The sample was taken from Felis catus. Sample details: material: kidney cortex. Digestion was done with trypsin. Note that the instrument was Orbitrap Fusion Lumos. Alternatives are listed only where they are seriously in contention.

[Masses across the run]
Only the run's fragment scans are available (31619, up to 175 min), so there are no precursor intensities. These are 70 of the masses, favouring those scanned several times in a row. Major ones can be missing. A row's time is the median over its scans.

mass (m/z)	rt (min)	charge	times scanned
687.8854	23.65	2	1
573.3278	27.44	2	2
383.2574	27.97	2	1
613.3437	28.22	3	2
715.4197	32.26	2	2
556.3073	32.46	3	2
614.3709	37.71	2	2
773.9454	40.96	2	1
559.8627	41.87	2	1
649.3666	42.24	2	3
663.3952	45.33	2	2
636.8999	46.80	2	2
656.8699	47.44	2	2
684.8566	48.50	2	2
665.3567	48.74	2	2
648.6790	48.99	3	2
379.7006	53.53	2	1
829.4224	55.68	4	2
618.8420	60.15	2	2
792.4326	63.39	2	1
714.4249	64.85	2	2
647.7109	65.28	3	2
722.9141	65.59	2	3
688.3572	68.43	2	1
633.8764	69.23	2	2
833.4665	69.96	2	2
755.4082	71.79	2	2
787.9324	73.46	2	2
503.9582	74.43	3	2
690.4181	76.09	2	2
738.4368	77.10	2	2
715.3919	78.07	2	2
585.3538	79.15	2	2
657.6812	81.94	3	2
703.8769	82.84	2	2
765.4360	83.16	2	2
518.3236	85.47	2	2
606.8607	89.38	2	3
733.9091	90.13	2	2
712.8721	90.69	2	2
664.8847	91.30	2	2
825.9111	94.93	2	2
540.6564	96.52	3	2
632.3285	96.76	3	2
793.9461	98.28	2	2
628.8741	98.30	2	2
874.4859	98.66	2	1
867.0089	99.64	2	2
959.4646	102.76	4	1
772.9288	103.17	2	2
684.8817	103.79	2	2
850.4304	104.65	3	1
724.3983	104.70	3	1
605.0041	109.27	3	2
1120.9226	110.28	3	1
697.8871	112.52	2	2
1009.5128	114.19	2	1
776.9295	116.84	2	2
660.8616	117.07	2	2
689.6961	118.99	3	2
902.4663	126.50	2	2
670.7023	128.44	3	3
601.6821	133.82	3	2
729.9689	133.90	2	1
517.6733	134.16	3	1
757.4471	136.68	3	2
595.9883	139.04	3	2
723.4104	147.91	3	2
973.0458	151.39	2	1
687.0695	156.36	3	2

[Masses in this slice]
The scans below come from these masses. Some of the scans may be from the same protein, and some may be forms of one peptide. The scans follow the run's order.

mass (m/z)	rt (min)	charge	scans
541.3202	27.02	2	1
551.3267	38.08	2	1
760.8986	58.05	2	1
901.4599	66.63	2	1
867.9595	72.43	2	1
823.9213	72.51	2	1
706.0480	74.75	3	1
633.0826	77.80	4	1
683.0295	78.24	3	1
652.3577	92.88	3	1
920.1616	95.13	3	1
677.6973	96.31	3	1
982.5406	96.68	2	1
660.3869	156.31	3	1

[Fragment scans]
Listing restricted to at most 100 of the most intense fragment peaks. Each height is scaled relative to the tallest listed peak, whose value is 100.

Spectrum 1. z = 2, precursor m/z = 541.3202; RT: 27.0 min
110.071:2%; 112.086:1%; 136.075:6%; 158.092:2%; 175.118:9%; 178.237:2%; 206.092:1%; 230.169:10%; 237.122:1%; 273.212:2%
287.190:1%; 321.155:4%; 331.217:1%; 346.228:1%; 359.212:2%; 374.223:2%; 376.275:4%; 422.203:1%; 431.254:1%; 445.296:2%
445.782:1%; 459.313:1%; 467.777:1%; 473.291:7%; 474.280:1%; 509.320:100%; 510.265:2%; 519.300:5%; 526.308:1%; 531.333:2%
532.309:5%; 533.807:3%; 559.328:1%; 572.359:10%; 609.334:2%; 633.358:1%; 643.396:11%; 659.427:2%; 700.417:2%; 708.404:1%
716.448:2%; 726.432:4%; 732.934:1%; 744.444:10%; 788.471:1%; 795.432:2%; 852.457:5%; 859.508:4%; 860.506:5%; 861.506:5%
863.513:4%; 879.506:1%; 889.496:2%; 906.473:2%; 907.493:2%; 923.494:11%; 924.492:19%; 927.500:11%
Hits:
#1 (tmt)-GSVVATYR, strong, 90%
From: CN hydrolase domain-containing protein (NIT1, A0ABI7YBL3)
Ion assignments: 643.40 = b5, 230.17 = cleaved tag, 572.36 = b4, 744.44 = b6, 175.12 = y1, 473.29 = b3, 136.08 = imm Y, 532.31 = p-H2O++, 726.43 = b6-H2O, 321.16 = y2-NH3, 374.22 = b2, 158.09 = y1-NH3, 716.45 = a6, 445.30 = a3, 609.33 = y5, 795.43 = y7, 510.27 = y4, 889.50 = b7-H2O, 422.20 = y3-NH3, 287.19 = b1, 112.09 = imm R-NH3, 708.40 = y6, 346.23 = a2

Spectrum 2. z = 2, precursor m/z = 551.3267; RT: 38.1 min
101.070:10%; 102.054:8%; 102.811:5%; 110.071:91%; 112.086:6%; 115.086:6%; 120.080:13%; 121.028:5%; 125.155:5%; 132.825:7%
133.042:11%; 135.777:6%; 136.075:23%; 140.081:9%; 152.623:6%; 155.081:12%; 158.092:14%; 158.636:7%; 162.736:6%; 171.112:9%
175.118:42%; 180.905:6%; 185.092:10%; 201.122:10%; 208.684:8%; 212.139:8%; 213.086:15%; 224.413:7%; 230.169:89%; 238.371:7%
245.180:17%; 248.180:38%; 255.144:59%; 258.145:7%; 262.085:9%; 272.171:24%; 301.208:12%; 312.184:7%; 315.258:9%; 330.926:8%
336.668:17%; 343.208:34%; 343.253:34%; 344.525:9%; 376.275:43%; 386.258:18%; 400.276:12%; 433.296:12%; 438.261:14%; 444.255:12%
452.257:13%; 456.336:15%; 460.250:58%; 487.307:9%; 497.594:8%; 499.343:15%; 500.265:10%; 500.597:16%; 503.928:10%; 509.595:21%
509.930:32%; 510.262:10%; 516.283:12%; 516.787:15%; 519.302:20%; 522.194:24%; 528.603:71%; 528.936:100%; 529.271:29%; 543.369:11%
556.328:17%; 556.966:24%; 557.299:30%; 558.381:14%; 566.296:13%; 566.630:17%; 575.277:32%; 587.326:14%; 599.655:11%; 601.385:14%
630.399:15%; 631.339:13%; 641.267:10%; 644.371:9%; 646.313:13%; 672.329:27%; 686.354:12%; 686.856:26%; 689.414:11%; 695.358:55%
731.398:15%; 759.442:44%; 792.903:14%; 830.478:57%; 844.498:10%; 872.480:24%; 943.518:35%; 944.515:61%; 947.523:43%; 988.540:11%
Hits:
#1 (tmt)-LLSSEAPR, very strong, 99%
From: Acyl-CoA synthetase family member 3 (ACSF3, A0ABI7WN92)
Ion assignments: 230.17 = cleaved tag, 255.14 = y2-NH3, 830.48 = b6, 759.44 = b5, 175.12 = y1, 343.25 = b1, 343.21 = y3, 272.17 = y2, 456.34 = b2, 630.40 = b4, 158.09 = y1-NH3, 646.31 = y6, 543.37 = b3, 315.26 = a1, 102.05 = imm E, 112.09 = imm R-NH3

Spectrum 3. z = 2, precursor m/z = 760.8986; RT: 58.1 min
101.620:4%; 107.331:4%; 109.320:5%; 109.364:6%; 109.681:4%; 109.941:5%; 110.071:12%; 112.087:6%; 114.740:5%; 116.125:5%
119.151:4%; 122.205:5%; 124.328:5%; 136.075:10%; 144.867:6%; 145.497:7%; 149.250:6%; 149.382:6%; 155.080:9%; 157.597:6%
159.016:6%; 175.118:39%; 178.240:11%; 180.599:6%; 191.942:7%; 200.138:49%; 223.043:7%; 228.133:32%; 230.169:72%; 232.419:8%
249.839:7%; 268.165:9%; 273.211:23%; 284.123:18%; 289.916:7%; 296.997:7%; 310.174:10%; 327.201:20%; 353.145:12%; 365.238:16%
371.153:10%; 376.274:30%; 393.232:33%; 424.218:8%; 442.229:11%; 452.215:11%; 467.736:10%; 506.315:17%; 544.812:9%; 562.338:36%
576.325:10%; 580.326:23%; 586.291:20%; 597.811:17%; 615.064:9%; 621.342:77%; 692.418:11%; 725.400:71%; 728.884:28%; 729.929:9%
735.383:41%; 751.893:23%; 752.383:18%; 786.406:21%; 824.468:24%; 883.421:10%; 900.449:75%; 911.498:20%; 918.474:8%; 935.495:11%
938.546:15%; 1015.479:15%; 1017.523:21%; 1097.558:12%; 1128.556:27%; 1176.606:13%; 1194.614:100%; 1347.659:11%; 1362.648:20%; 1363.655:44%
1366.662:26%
Hits:
#1 (tmt)-YLDNPNALSER, very strong, 99%
From: KN motif and ankyrin repeat domain-containing protein 2 (KANK2, A0ABI7YVR2)
Ion assignments: 621.34 = b3, 900.45 = y8, 230.17 = cleaved tag, 735.38 = b4, 175.12 = y1, 393.23 = b1, 1128.56 = y10, 751.89 = p-H2O++, 1017.52 = b7, 786.41 = y7, 752.38 = p-NH3++, 506.32 = b2, 365.24 = a1, 1015.48 = y9, 136.08 = imm Y, 883.42 = y8-NH3, 112.09 = imm R-NH3

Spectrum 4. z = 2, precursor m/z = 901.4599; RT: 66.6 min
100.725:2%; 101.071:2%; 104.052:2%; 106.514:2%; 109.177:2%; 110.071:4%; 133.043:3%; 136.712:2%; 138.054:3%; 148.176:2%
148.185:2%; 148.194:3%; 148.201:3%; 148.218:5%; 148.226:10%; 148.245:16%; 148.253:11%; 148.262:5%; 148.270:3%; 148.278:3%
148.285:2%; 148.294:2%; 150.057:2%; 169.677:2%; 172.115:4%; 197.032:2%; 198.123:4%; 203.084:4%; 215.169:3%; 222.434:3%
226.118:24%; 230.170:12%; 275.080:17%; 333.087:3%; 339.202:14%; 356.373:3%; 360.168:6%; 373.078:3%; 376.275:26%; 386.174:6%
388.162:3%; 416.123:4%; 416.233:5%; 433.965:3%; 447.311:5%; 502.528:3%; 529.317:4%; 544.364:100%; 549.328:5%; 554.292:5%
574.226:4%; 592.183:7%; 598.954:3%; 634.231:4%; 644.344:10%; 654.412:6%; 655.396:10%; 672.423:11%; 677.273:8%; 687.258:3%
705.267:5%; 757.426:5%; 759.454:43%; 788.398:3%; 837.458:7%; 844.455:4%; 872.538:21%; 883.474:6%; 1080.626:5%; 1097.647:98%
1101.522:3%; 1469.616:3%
Hits:
#1 MADC(cam)GGLPQISQPAK(tmt), very strong, 99%
From: N-myc downstream-regulated gene 1 protein (NDRG1, A0ABI7WCY6)
Ion assignments: 544.36 = y3, 1097.65 = y8, 759.45 = y5, 376.28 = y1, 226.12 = int(PQ), 872.54 = y6, 275.08 = int(C(cam)GG), 339.20 = int(LPQ), 230.17 = cleaved tag, 672.42 = y4, 655.40 = y4-NH3, 677.27 = a7, 592.18 = b6, 654.41 = y4-H2O, 705.27 = b7, 554.29 = int(PQISQ), 447.31 = y2, 549.33 = y8++, 1080.63 = y8-NH3, 203.08 = b2, 198.12 = int(PQ-CO), 388.16 = int(C(cam)GGL), 687.26 = b7-H2O, 333.09 = int(DC(cam)G), 133.04 = imm C(cam), 101.07 = imm Q, 104.05 = imm M

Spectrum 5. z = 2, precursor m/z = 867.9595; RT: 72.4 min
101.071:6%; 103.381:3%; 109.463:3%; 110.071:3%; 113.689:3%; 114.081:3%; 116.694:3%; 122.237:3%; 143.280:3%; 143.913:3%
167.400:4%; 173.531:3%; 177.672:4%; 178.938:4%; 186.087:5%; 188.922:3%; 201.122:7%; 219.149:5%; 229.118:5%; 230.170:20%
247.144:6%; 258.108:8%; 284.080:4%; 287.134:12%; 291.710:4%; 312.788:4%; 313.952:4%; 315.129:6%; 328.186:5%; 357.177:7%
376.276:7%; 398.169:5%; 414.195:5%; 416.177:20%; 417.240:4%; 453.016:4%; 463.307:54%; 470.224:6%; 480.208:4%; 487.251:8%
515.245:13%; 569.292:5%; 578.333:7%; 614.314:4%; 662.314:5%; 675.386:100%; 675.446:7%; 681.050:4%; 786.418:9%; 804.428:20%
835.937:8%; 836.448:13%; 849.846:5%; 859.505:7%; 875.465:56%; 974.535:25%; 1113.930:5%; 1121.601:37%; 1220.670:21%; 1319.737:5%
Hits:
#1 TGQEVVFVAEPDSK(tmt), very strong, 99%
From: Dolichyl-diphosphooligosaccharide--protein glycosyltransferase subunit 2 (RPN2, A0ABI8AH34)
Ion assignments: 675.39 = y4, 875.47 = y6, 463.31 = y2, 1121.60 = y8, 974.54 = y7, 1220.67 = y9, 804.43 = y5, 230.17 = cleaved tag, 416.18 = b4, 515.25 = b5, 287.13 = b3, 786.42 = y5-H2O, 487.25 = a5, 258.11 = int(QE), 201.12 = int(EV-CO), 357.18 = int(QEV), 578.33 = y3, 376.28 = y1, 101.07 = imm Q, 315.13 = int(GQE), 247.14 = int(VF), 219.15 = int(VF-CO), 398.17 = b4-H2O, 186.09 = int(GQ), 328.19 = int(EVV), 1319.74 = y10, 414.20 = int(GQEV), 229.12 = int(EV), 614.31 = b6

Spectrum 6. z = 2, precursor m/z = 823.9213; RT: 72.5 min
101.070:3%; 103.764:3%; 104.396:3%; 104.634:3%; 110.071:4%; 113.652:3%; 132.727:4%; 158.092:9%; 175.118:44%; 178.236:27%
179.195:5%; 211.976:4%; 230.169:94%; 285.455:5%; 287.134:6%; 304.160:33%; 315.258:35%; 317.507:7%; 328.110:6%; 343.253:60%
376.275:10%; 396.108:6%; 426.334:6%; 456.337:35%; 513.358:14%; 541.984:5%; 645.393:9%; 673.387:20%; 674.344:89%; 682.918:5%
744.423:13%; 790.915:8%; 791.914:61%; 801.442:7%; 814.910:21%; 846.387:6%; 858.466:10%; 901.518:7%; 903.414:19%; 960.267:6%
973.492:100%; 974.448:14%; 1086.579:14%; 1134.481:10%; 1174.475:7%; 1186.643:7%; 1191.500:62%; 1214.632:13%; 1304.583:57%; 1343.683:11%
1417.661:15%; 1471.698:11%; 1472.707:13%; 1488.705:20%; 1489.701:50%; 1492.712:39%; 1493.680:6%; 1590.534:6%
Hits:
#1 (tmt)-LLGC(cam)AGGDLQEER, very strong, 99%
From: Acyl-CoA synthetase family member 3 (ACSF3, A0ABI7WN92)
Ion assignments: 973.49 = b8, 230.17 = cleaved tag, 674.34 = y5, 1191.50 = y11, 343.25 = b1, 1304.58 = y12, 175.12 = y1, 315.26 = a1, 456.34 = b2, 304.16 = y2, 814.91 = p-H2O++, 673.39 = b4, 903.41 = y8, 513.36 = b3, 1086.58 = b9, 974.45 = y9, 744.42 = b5, 1214.63 = b10, 1472.71 = b12, 1343.68 = b11, 1134.48 = y10, 858.47 = b7, 645.39 = a4, 158.09 = y1-NH3, 1186.64 = a10, 801.44 = b6, 1174.48 = y11-NH3, 846.39 = y7, 287.13 = y2-NH3, 101.07 = imm Q

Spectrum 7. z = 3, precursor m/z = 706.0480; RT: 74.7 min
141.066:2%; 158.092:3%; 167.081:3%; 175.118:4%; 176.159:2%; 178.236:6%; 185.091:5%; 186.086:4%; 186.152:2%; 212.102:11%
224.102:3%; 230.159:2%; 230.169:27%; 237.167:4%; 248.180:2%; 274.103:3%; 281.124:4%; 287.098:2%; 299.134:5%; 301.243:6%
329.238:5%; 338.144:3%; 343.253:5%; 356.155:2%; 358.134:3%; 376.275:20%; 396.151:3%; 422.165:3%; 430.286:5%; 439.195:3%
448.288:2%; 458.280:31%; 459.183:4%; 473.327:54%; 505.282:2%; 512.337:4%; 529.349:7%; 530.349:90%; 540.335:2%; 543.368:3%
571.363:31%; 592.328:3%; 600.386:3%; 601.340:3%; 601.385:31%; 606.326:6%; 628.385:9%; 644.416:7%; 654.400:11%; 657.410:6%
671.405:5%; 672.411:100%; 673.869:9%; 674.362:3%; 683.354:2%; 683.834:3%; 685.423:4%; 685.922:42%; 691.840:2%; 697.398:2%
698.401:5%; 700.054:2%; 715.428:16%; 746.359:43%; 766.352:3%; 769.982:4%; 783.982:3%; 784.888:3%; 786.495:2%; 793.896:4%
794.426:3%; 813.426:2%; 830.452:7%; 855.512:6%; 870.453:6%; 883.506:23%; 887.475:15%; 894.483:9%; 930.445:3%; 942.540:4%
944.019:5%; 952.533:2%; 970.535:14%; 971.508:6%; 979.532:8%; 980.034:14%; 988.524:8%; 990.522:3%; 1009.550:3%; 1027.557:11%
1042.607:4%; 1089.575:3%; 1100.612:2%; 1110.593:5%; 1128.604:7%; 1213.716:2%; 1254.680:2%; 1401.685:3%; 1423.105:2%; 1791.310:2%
Hits:
#1 (tmt)-LDITPNSGTTGN(deam)NAGPK(tmt), very strong, 99%
From: N-myc downstream-regulated gene 1 protein (NDRG1, A0ABI7WCY6)
Ion assignments: 672.41 = b4, 530.35 = y3, 473.33 = y2, 571.36 = b3, 458.28 = b2, 601.39 = y4, 230.17 = cleaved tag, 883.51 = b6, 376.28 = y1, 715.43 = y5, 887.48 = y7, 970.54 = b7, 654.40 = b4-H2O, 212.10 = int(PN), 1027.56 = b8, 988.52 = y8, 1128.60 = b9, 830.45 = y6, 644.42 = a4, 870.45 = y7-NH3, 855.51 = a6, 1110.59 = b9-H2O, 698.40 = y5-NH3, 343.25 = b1, 299.13 = int(PNS), 430.29 = a2, 237.17 = y2++, 512.34 = y3-H2O, 186.09 = int(NA), 942.54 = a7, 281.12 = int(PNS-H2O), 1089.58 = y9, 1009.55 = b8-H2O, 274.10 = int(TGN(deam)), 158.09 = int(NA-CO), 543.37 = a3, 358.13 = int(GN(deam)NA), 952.53 = b7-H2O, 813.43 = y6-NH3, 287.10 = int(GN(deam)N), 1100.61 = a9, 356.16 = int(PNSG)

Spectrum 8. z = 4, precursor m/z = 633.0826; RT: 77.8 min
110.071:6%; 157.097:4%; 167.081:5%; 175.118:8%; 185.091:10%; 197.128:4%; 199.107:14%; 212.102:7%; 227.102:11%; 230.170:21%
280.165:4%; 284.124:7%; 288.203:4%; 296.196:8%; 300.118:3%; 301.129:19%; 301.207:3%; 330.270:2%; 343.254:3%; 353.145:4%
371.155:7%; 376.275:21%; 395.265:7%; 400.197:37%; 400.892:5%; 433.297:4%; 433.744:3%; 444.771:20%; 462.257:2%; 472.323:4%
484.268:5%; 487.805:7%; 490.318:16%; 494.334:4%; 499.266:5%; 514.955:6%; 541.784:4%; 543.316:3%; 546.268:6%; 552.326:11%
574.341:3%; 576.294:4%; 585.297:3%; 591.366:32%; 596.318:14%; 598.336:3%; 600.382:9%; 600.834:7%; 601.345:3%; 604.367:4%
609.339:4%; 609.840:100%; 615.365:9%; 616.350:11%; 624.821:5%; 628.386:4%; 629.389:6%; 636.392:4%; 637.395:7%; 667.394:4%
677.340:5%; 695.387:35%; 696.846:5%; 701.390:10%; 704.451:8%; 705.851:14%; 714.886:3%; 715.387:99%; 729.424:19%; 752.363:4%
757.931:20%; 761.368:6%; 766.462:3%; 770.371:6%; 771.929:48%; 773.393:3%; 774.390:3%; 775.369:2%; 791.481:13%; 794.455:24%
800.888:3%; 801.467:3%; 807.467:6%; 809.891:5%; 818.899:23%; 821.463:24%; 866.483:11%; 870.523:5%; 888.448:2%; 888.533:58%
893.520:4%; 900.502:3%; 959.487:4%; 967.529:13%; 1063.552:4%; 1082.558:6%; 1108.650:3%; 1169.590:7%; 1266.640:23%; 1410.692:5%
Hits:
#1 YHVPVVVVPEGSPSDTHEQAILR, very strong, 99%
From: Dolichyl-diphosphooligosaccharide--protein glycosyltransferase subunit 2 (RPN2, A0ABI8AH34)
Ion assignments: 400.20 = b3, 695.39 = b6, 794.46 = b7, 1266.64 = y11, 818.90 = y15++, 301.13 = b2, 729.42 = y6, 596.32 = b5, 199.11 = int(PE-CO), 705.85 = y13++, 967.53 = y8, 866.48 = y7, 227.10 = int(PE), 185.09 = int(SP), 600.38 = y5, 296.20 = int(VPV), 175.12 = y1, 371.16 = int(PEGS), 395.27 = int(VPVV), 284.12 = int(PEG), 1169.59 = y10, 770.37 = y14++, 110.07 = imm H, 761.37 = y14-H2O++, 1082.56 = y9, 546.27 = y15+++, 484.27 = y8++, 1410.69 = y13, 809.89 = y15-H2O++, 696.85 = y13-H2O++, 624.82 = y11-H2O++, 677.34 = y12++, 167.08 = int(SP-H2O), 472.32 = y4, 157.10 = int(SP-CO), 576.29 = y10-H2O++, 288.20 = y2, 494.33 = int(PVVVV), 893.52 = b8, 197.13 = int(VP), 541.78 = y9++, 667.39 = a6, 585.30 = y10++, 300.12 = int(PSD), 433.74 = y7++, 766.46 = a7

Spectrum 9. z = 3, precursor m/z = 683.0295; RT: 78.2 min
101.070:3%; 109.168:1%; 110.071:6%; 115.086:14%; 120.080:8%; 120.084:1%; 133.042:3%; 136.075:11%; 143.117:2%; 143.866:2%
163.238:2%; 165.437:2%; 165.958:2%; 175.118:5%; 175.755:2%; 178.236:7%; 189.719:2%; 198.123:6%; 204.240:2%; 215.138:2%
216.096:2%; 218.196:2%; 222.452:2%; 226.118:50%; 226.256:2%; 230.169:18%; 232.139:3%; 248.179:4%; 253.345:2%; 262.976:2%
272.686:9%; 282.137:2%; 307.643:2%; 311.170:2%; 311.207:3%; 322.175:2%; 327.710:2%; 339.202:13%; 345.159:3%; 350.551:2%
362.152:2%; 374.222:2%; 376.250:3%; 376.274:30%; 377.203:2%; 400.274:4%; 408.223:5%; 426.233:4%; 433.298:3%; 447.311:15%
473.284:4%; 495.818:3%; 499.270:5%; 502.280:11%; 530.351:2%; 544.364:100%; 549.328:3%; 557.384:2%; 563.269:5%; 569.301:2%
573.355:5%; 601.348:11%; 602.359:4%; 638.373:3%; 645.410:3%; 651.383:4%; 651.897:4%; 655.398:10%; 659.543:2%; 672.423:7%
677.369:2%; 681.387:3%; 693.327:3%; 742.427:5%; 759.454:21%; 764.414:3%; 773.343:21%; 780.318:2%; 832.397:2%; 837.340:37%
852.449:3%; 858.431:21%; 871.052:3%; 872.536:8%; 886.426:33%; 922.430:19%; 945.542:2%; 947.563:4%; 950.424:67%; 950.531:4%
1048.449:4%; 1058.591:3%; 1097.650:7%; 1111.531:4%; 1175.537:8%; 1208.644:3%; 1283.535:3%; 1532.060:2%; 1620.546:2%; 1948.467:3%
Compared with scan 4, this peptide measures about 245.16 Da heavier. Shared peaks include scan 4's y1, y2, y3, y4, y5, y6, y8 and y8++. Shifted by that mass: that scan's b6 to 837.34, b7 to 950.42.
Hits:
#1 (tmt)-M(ox)ADC(cam)GGLPQISQPAK(tmt), very strong, 99%
From: N-myc downstream-regulated gene 1 protein (NDRG1, A0ABI7WCY6)
Ion assignments: 544.36 = y3, 950.42 = b7, 226.12 = int(PQ), 837.34 = b6, 886.43 = b7-CH4SO, 376.27 = y1, 759.45 = y5, 773.34 = b6-CH4SO, 922.43 = a7, 230.17 = cleaved tag, 447.31 = y2, 339.20 = int(LPQ), 655.40 = y4-NH3, 272.69 = y3++, 1175.54 = b9, 872.54 = y6, 672.42 = y4, 1097.65 = y8, 198.12 = int(PQ-CO), 563.27 = b3, 499.27 = b3-CH4SO, 742.43 = y5-NH3, 426.23 = int(PQIS), 1111.53 = b9-CH4SO, 101.07 = imm Q, 133.04 = imm C(cam), 549.33 = y8++, 780.32 = b5, 377.20 = b1, 216.10 = int(SQ)

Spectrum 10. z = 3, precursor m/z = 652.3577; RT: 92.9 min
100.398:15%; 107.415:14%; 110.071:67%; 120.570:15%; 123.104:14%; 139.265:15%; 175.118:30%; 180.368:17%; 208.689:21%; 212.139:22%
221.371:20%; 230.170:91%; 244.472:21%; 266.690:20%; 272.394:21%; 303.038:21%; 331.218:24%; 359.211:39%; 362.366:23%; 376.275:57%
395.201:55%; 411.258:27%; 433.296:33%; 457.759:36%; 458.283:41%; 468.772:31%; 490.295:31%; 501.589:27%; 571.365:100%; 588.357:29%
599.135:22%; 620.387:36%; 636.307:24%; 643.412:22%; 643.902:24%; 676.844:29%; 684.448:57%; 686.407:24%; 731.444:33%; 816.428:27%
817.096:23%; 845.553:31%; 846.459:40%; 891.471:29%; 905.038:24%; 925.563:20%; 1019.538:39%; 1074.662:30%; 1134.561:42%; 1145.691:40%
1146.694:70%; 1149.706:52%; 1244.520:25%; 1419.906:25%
Hits:
#1 (tmt)-DLLLHDQC(cam)QITTLR, very strong, 99%
From: NLR family member X1 (NLRX1, A0ABI7XRU9)
Ion assignments: 571.37 = b3, 230.17 = cleaved tag, 110.07 = imm H, 684.45 = b4, 1134.56 = y9, 458.28 = b2, 1019.54 = y8, 731.44 = y6, 490.30 = y4, 468.77 = b6++, 175.12 = y1, 891.47 = y7, 676.84 = b9++, 411.26 = b5++, 636.31 = y10++

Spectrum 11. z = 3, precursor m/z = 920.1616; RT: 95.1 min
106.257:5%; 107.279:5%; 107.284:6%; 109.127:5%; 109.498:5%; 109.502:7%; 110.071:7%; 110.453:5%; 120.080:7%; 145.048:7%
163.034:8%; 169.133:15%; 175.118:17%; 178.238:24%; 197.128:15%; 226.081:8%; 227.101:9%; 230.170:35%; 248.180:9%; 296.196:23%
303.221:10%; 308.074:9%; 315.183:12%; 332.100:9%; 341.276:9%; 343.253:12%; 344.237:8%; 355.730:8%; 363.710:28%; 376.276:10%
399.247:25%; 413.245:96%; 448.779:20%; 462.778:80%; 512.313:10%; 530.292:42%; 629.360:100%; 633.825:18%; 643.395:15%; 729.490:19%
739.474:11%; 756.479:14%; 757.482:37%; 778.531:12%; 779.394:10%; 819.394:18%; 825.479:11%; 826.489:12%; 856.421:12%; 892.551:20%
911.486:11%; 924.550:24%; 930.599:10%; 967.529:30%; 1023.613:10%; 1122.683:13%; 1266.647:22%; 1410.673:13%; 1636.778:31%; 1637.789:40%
Compared with scan 8, this peptide measures about 229.16 Da heavier. The peaks in common include that scan's y1, y8 and y11. Shifted by that mass: that scan's b2 to 530.29, b3 to 629.36, b5 to 825.48, b6 to 924.55, b7 to 1023.61.
Hits:
#1 (tmt)-YHVPVVVVPEGSPSDTHEQAILR, very strong, 99%
From: Dolichyl-diphosphooligosaccharide--protein glycosyltransferase subunit 2 (RPN2, A0ABI8AH34)
Ion assignments: 629.36 = b3, 413.25 = b5++, 462.78 = b6++, 530.29 = b2, 1637.79 = y15 isotope, 230.17 = cleaved tag, 1636.78 = y15, 967.53 = y8, 363.71 = b4++, 924.55 = b6, 296.20 = int(VPV), 1266.65 = y11, 633.83 = y11++, 175.12 = y1, 197.13 = int(VP), 169.13 = int(VP-CO), 1122.68 = b8, 315.18 = b3++, 825.48 = b5, 512.31 = b7++, 1023.61 = b7, 227.10 = int(PE), 110.07 = imm H

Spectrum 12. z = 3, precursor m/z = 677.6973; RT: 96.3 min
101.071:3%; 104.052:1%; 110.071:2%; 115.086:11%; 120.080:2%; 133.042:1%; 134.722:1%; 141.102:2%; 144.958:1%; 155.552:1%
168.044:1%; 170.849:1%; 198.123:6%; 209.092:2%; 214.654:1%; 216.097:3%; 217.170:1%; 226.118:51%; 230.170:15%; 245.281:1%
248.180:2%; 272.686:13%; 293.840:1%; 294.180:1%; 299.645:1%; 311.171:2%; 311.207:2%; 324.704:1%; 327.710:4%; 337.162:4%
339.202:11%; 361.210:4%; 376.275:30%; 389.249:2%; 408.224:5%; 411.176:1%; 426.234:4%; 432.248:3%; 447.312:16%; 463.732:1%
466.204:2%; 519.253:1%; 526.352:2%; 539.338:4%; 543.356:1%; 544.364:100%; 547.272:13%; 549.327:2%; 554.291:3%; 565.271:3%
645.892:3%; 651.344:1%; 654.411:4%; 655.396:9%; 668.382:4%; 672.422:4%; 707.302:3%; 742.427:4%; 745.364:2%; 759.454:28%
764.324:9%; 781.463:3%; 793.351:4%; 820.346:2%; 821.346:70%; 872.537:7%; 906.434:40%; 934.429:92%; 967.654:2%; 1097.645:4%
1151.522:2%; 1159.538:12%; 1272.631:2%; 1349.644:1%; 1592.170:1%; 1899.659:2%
Against scan 4, the neutral mass is about 229.16 Da heavier. Shared peaks include that scan's y1, y2, y3, y4, y5, y6, y8 and y8++. Moved by the same mass: scan 4's b2 to 432.25, b6 to 821.35, b7 to 934.43.
Hits:
#1 (tmt)-MADC(cam)GGLPQISQPAK(tmt), very strong, 99%
From: N-myc downstream-regulated gene 1 protein (NDRG1, A0ABI7WCY6)
Ion assignments: 544.36 = y3, 934.43 = b7, 821.35 = b6, 226.12 = int(PQ), 906.43 = a7, 376.28 = y1, 759.45 = y5, 447.31 = y2, 230.17 = cleaved tag, 547.27 = b3, 272.69 = y3++, 1159.54 = b9, 339.20 = int(LPQ), 655.40 = y4-NH3, 764.32 = b5, 872.54 = y6, 198.12 = int(PQ-CO), 672.42 = y4, 793.35 = a6, 1097.65 = y8, 361.21 = b1, 742.43 = y5-NH3, 426.23 = int(PQIS), 654.41 = y4-H2O, 216.10 = int(SQ), 554.29 = int(PQISQ), 101.07 = imm Q, 432.25 = b2, 707.30 = b4, 526.35 = y3-H2O, 1272.63 = b10, 549.33 = y8++, 651.34 = int(PQISQP), 133.04 = imm C(cam), 104.05 = imm M

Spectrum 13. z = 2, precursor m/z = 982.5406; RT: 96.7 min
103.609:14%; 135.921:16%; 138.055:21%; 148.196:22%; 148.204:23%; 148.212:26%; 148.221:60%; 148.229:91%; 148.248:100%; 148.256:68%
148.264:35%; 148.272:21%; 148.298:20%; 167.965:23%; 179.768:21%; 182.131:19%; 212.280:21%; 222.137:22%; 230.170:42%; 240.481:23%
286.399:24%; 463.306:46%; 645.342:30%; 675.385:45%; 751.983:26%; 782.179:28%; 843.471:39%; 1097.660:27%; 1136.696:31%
Compared with scan 5, this peptide measures about 229.16 Da heavier. Shared peaks include scan 5's y2 and y4. Shifted by that mass: scan 5's b4 to 645.34, b6 to 843.47.
Hits:
#1 (tmt)-TGQEVVFVAEPDSK(tmt), strong, 90%
From: Dolichyl-diphosphooligosaccharide--protein glycosyltransferase subunit 2 (RPN2, A0ABI8AH34)
Ion assignments: 463.31 = y2, 675.39 = y4, 230.17 = cleaved tag, 843.47 = b6, 645.34 = b4

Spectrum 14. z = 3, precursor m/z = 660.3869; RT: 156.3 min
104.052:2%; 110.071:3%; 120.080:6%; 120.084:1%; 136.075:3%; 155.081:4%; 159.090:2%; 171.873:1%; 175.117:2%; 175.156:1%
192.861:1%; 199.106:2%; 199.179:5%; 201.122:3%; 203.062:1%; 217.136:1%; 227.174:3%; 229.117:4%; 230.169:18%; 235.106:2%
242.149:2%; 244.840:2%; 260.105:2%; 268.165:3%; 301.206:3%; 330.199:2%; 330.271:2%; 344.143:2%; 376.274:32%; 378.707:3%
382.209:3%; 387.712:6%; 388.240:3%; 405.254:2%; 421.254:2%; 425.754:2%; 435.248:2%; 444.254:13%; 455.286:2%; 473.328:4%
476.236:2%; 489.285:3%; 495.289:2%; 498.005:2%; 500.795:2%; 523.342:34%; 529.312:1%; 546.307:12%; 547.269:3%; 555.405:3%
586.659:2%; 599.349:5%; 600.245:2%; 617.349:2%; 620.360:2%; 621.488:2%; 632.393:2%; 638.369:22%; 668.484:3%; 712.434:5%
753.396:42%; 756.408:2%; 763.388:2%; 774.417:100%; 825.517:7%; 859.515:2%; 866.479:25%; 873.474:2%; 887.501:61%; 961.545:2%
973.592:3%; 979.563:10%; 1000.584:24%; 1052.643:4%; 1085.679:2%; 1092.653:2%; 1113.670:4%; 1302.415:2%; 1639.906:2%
Hits:
#1 (tmt)-ASTGIDLLLLDDFK(tmt), very strong, 99%
From: Calcium uniporter protein (MCU, A0ABI7YJR0)
Ion assignments: 774.42 = b6, 887.50 = b7, 753.40 = y4, 523.34 = y2, 376.27 = y1, 866.48 = y5, 1000.58 = b8, 638.37 = y3, 230.17 = cleaved tag, 546.31 = b4, 979.56 = y6, 120.08 = imm F, 199.18 = int(LL-CO), 229.12 = int(ID), 1113.67 = b9, 388.24 = b2, 201.12 = int(ID-CO), 301.21 = b1, 489.29 = b3, 227.17 = int(LL), 961.55 = y6-H2O, 344.14 = int(LDD), 756.41 = b6-H2O, 1092.65 = y7, 1085.68 = a9, 455.29 = int(IDLL), 620.36 = y3-H2O

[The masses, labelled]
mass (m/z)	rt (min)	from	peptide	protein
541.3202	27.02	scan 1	(tmt)-GSVVATYR	NIT1
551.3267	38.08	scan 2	(tmt)-LLSSEAPR	ACSF3
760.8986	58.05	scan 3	(tmt)-YLDNPNALSER	KANK2
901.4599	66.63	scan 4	MADC(cam)GGLPQISQPAK(tmt)	NDRG1
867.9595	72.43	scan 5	TGQEVVFVAEPDSK(tmt)	RPN2
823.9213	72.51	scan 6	(tmt)-LLGC(cam)AGGDLQEER	ACSF3
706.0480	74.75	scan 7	(tmt)-LDITPNSGTTGN(deam)NAGPK(tmt)	NDRG1
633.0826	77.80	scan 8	YHVPVVVVPEGSPSDTHEQAILR	RPN2
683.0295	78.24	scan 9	(tmt)-M(ox)ADC(cam)GGLPQISQPAK(tmt)	NDRG1
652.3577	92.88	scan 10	(tmt)-DLLLHDQC(cam)QITTLR	NLRX1
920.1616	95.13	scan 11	(tmt)-YHVPVVVVPEGSPSDTHEQAILR	RPN2
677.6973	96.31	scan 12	(tmt)-MADC(cam)GGLPQISQPAK(tmt)	NDRG1
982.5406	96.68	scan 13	(tmt)-TGQEVVFVAEPDSK(tmt)	RPN2
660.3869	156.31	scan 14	(tmt)-ASTGIDLLLLDDFK(tmt)	MCU

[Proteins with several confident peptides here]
- Scans 2 and 6: 2 peptides of Acyl-CoA synthetase family member 3 (ACSF3, A0ABI7WN92). These scans cover residues 153-165 and 347-354 of its 660 residues.
- Scans 4, 7, 9 and 12: 2 peptides of N-myc downstream-regulated gene 1 protein (NDRG1, A0ABI7WCY6). These scans cover residues 335-349 and 411-427 of its 433 residues.
- Scans 5, 8, 11 and 13: 2 peptides of Dolichyl-diphosphooligosaccharide--protein glycosyltransferase subunit 2 (RPN2, A0ABI8AH34). These scans cover residues 309-331 and 485-498 of its 673 residues.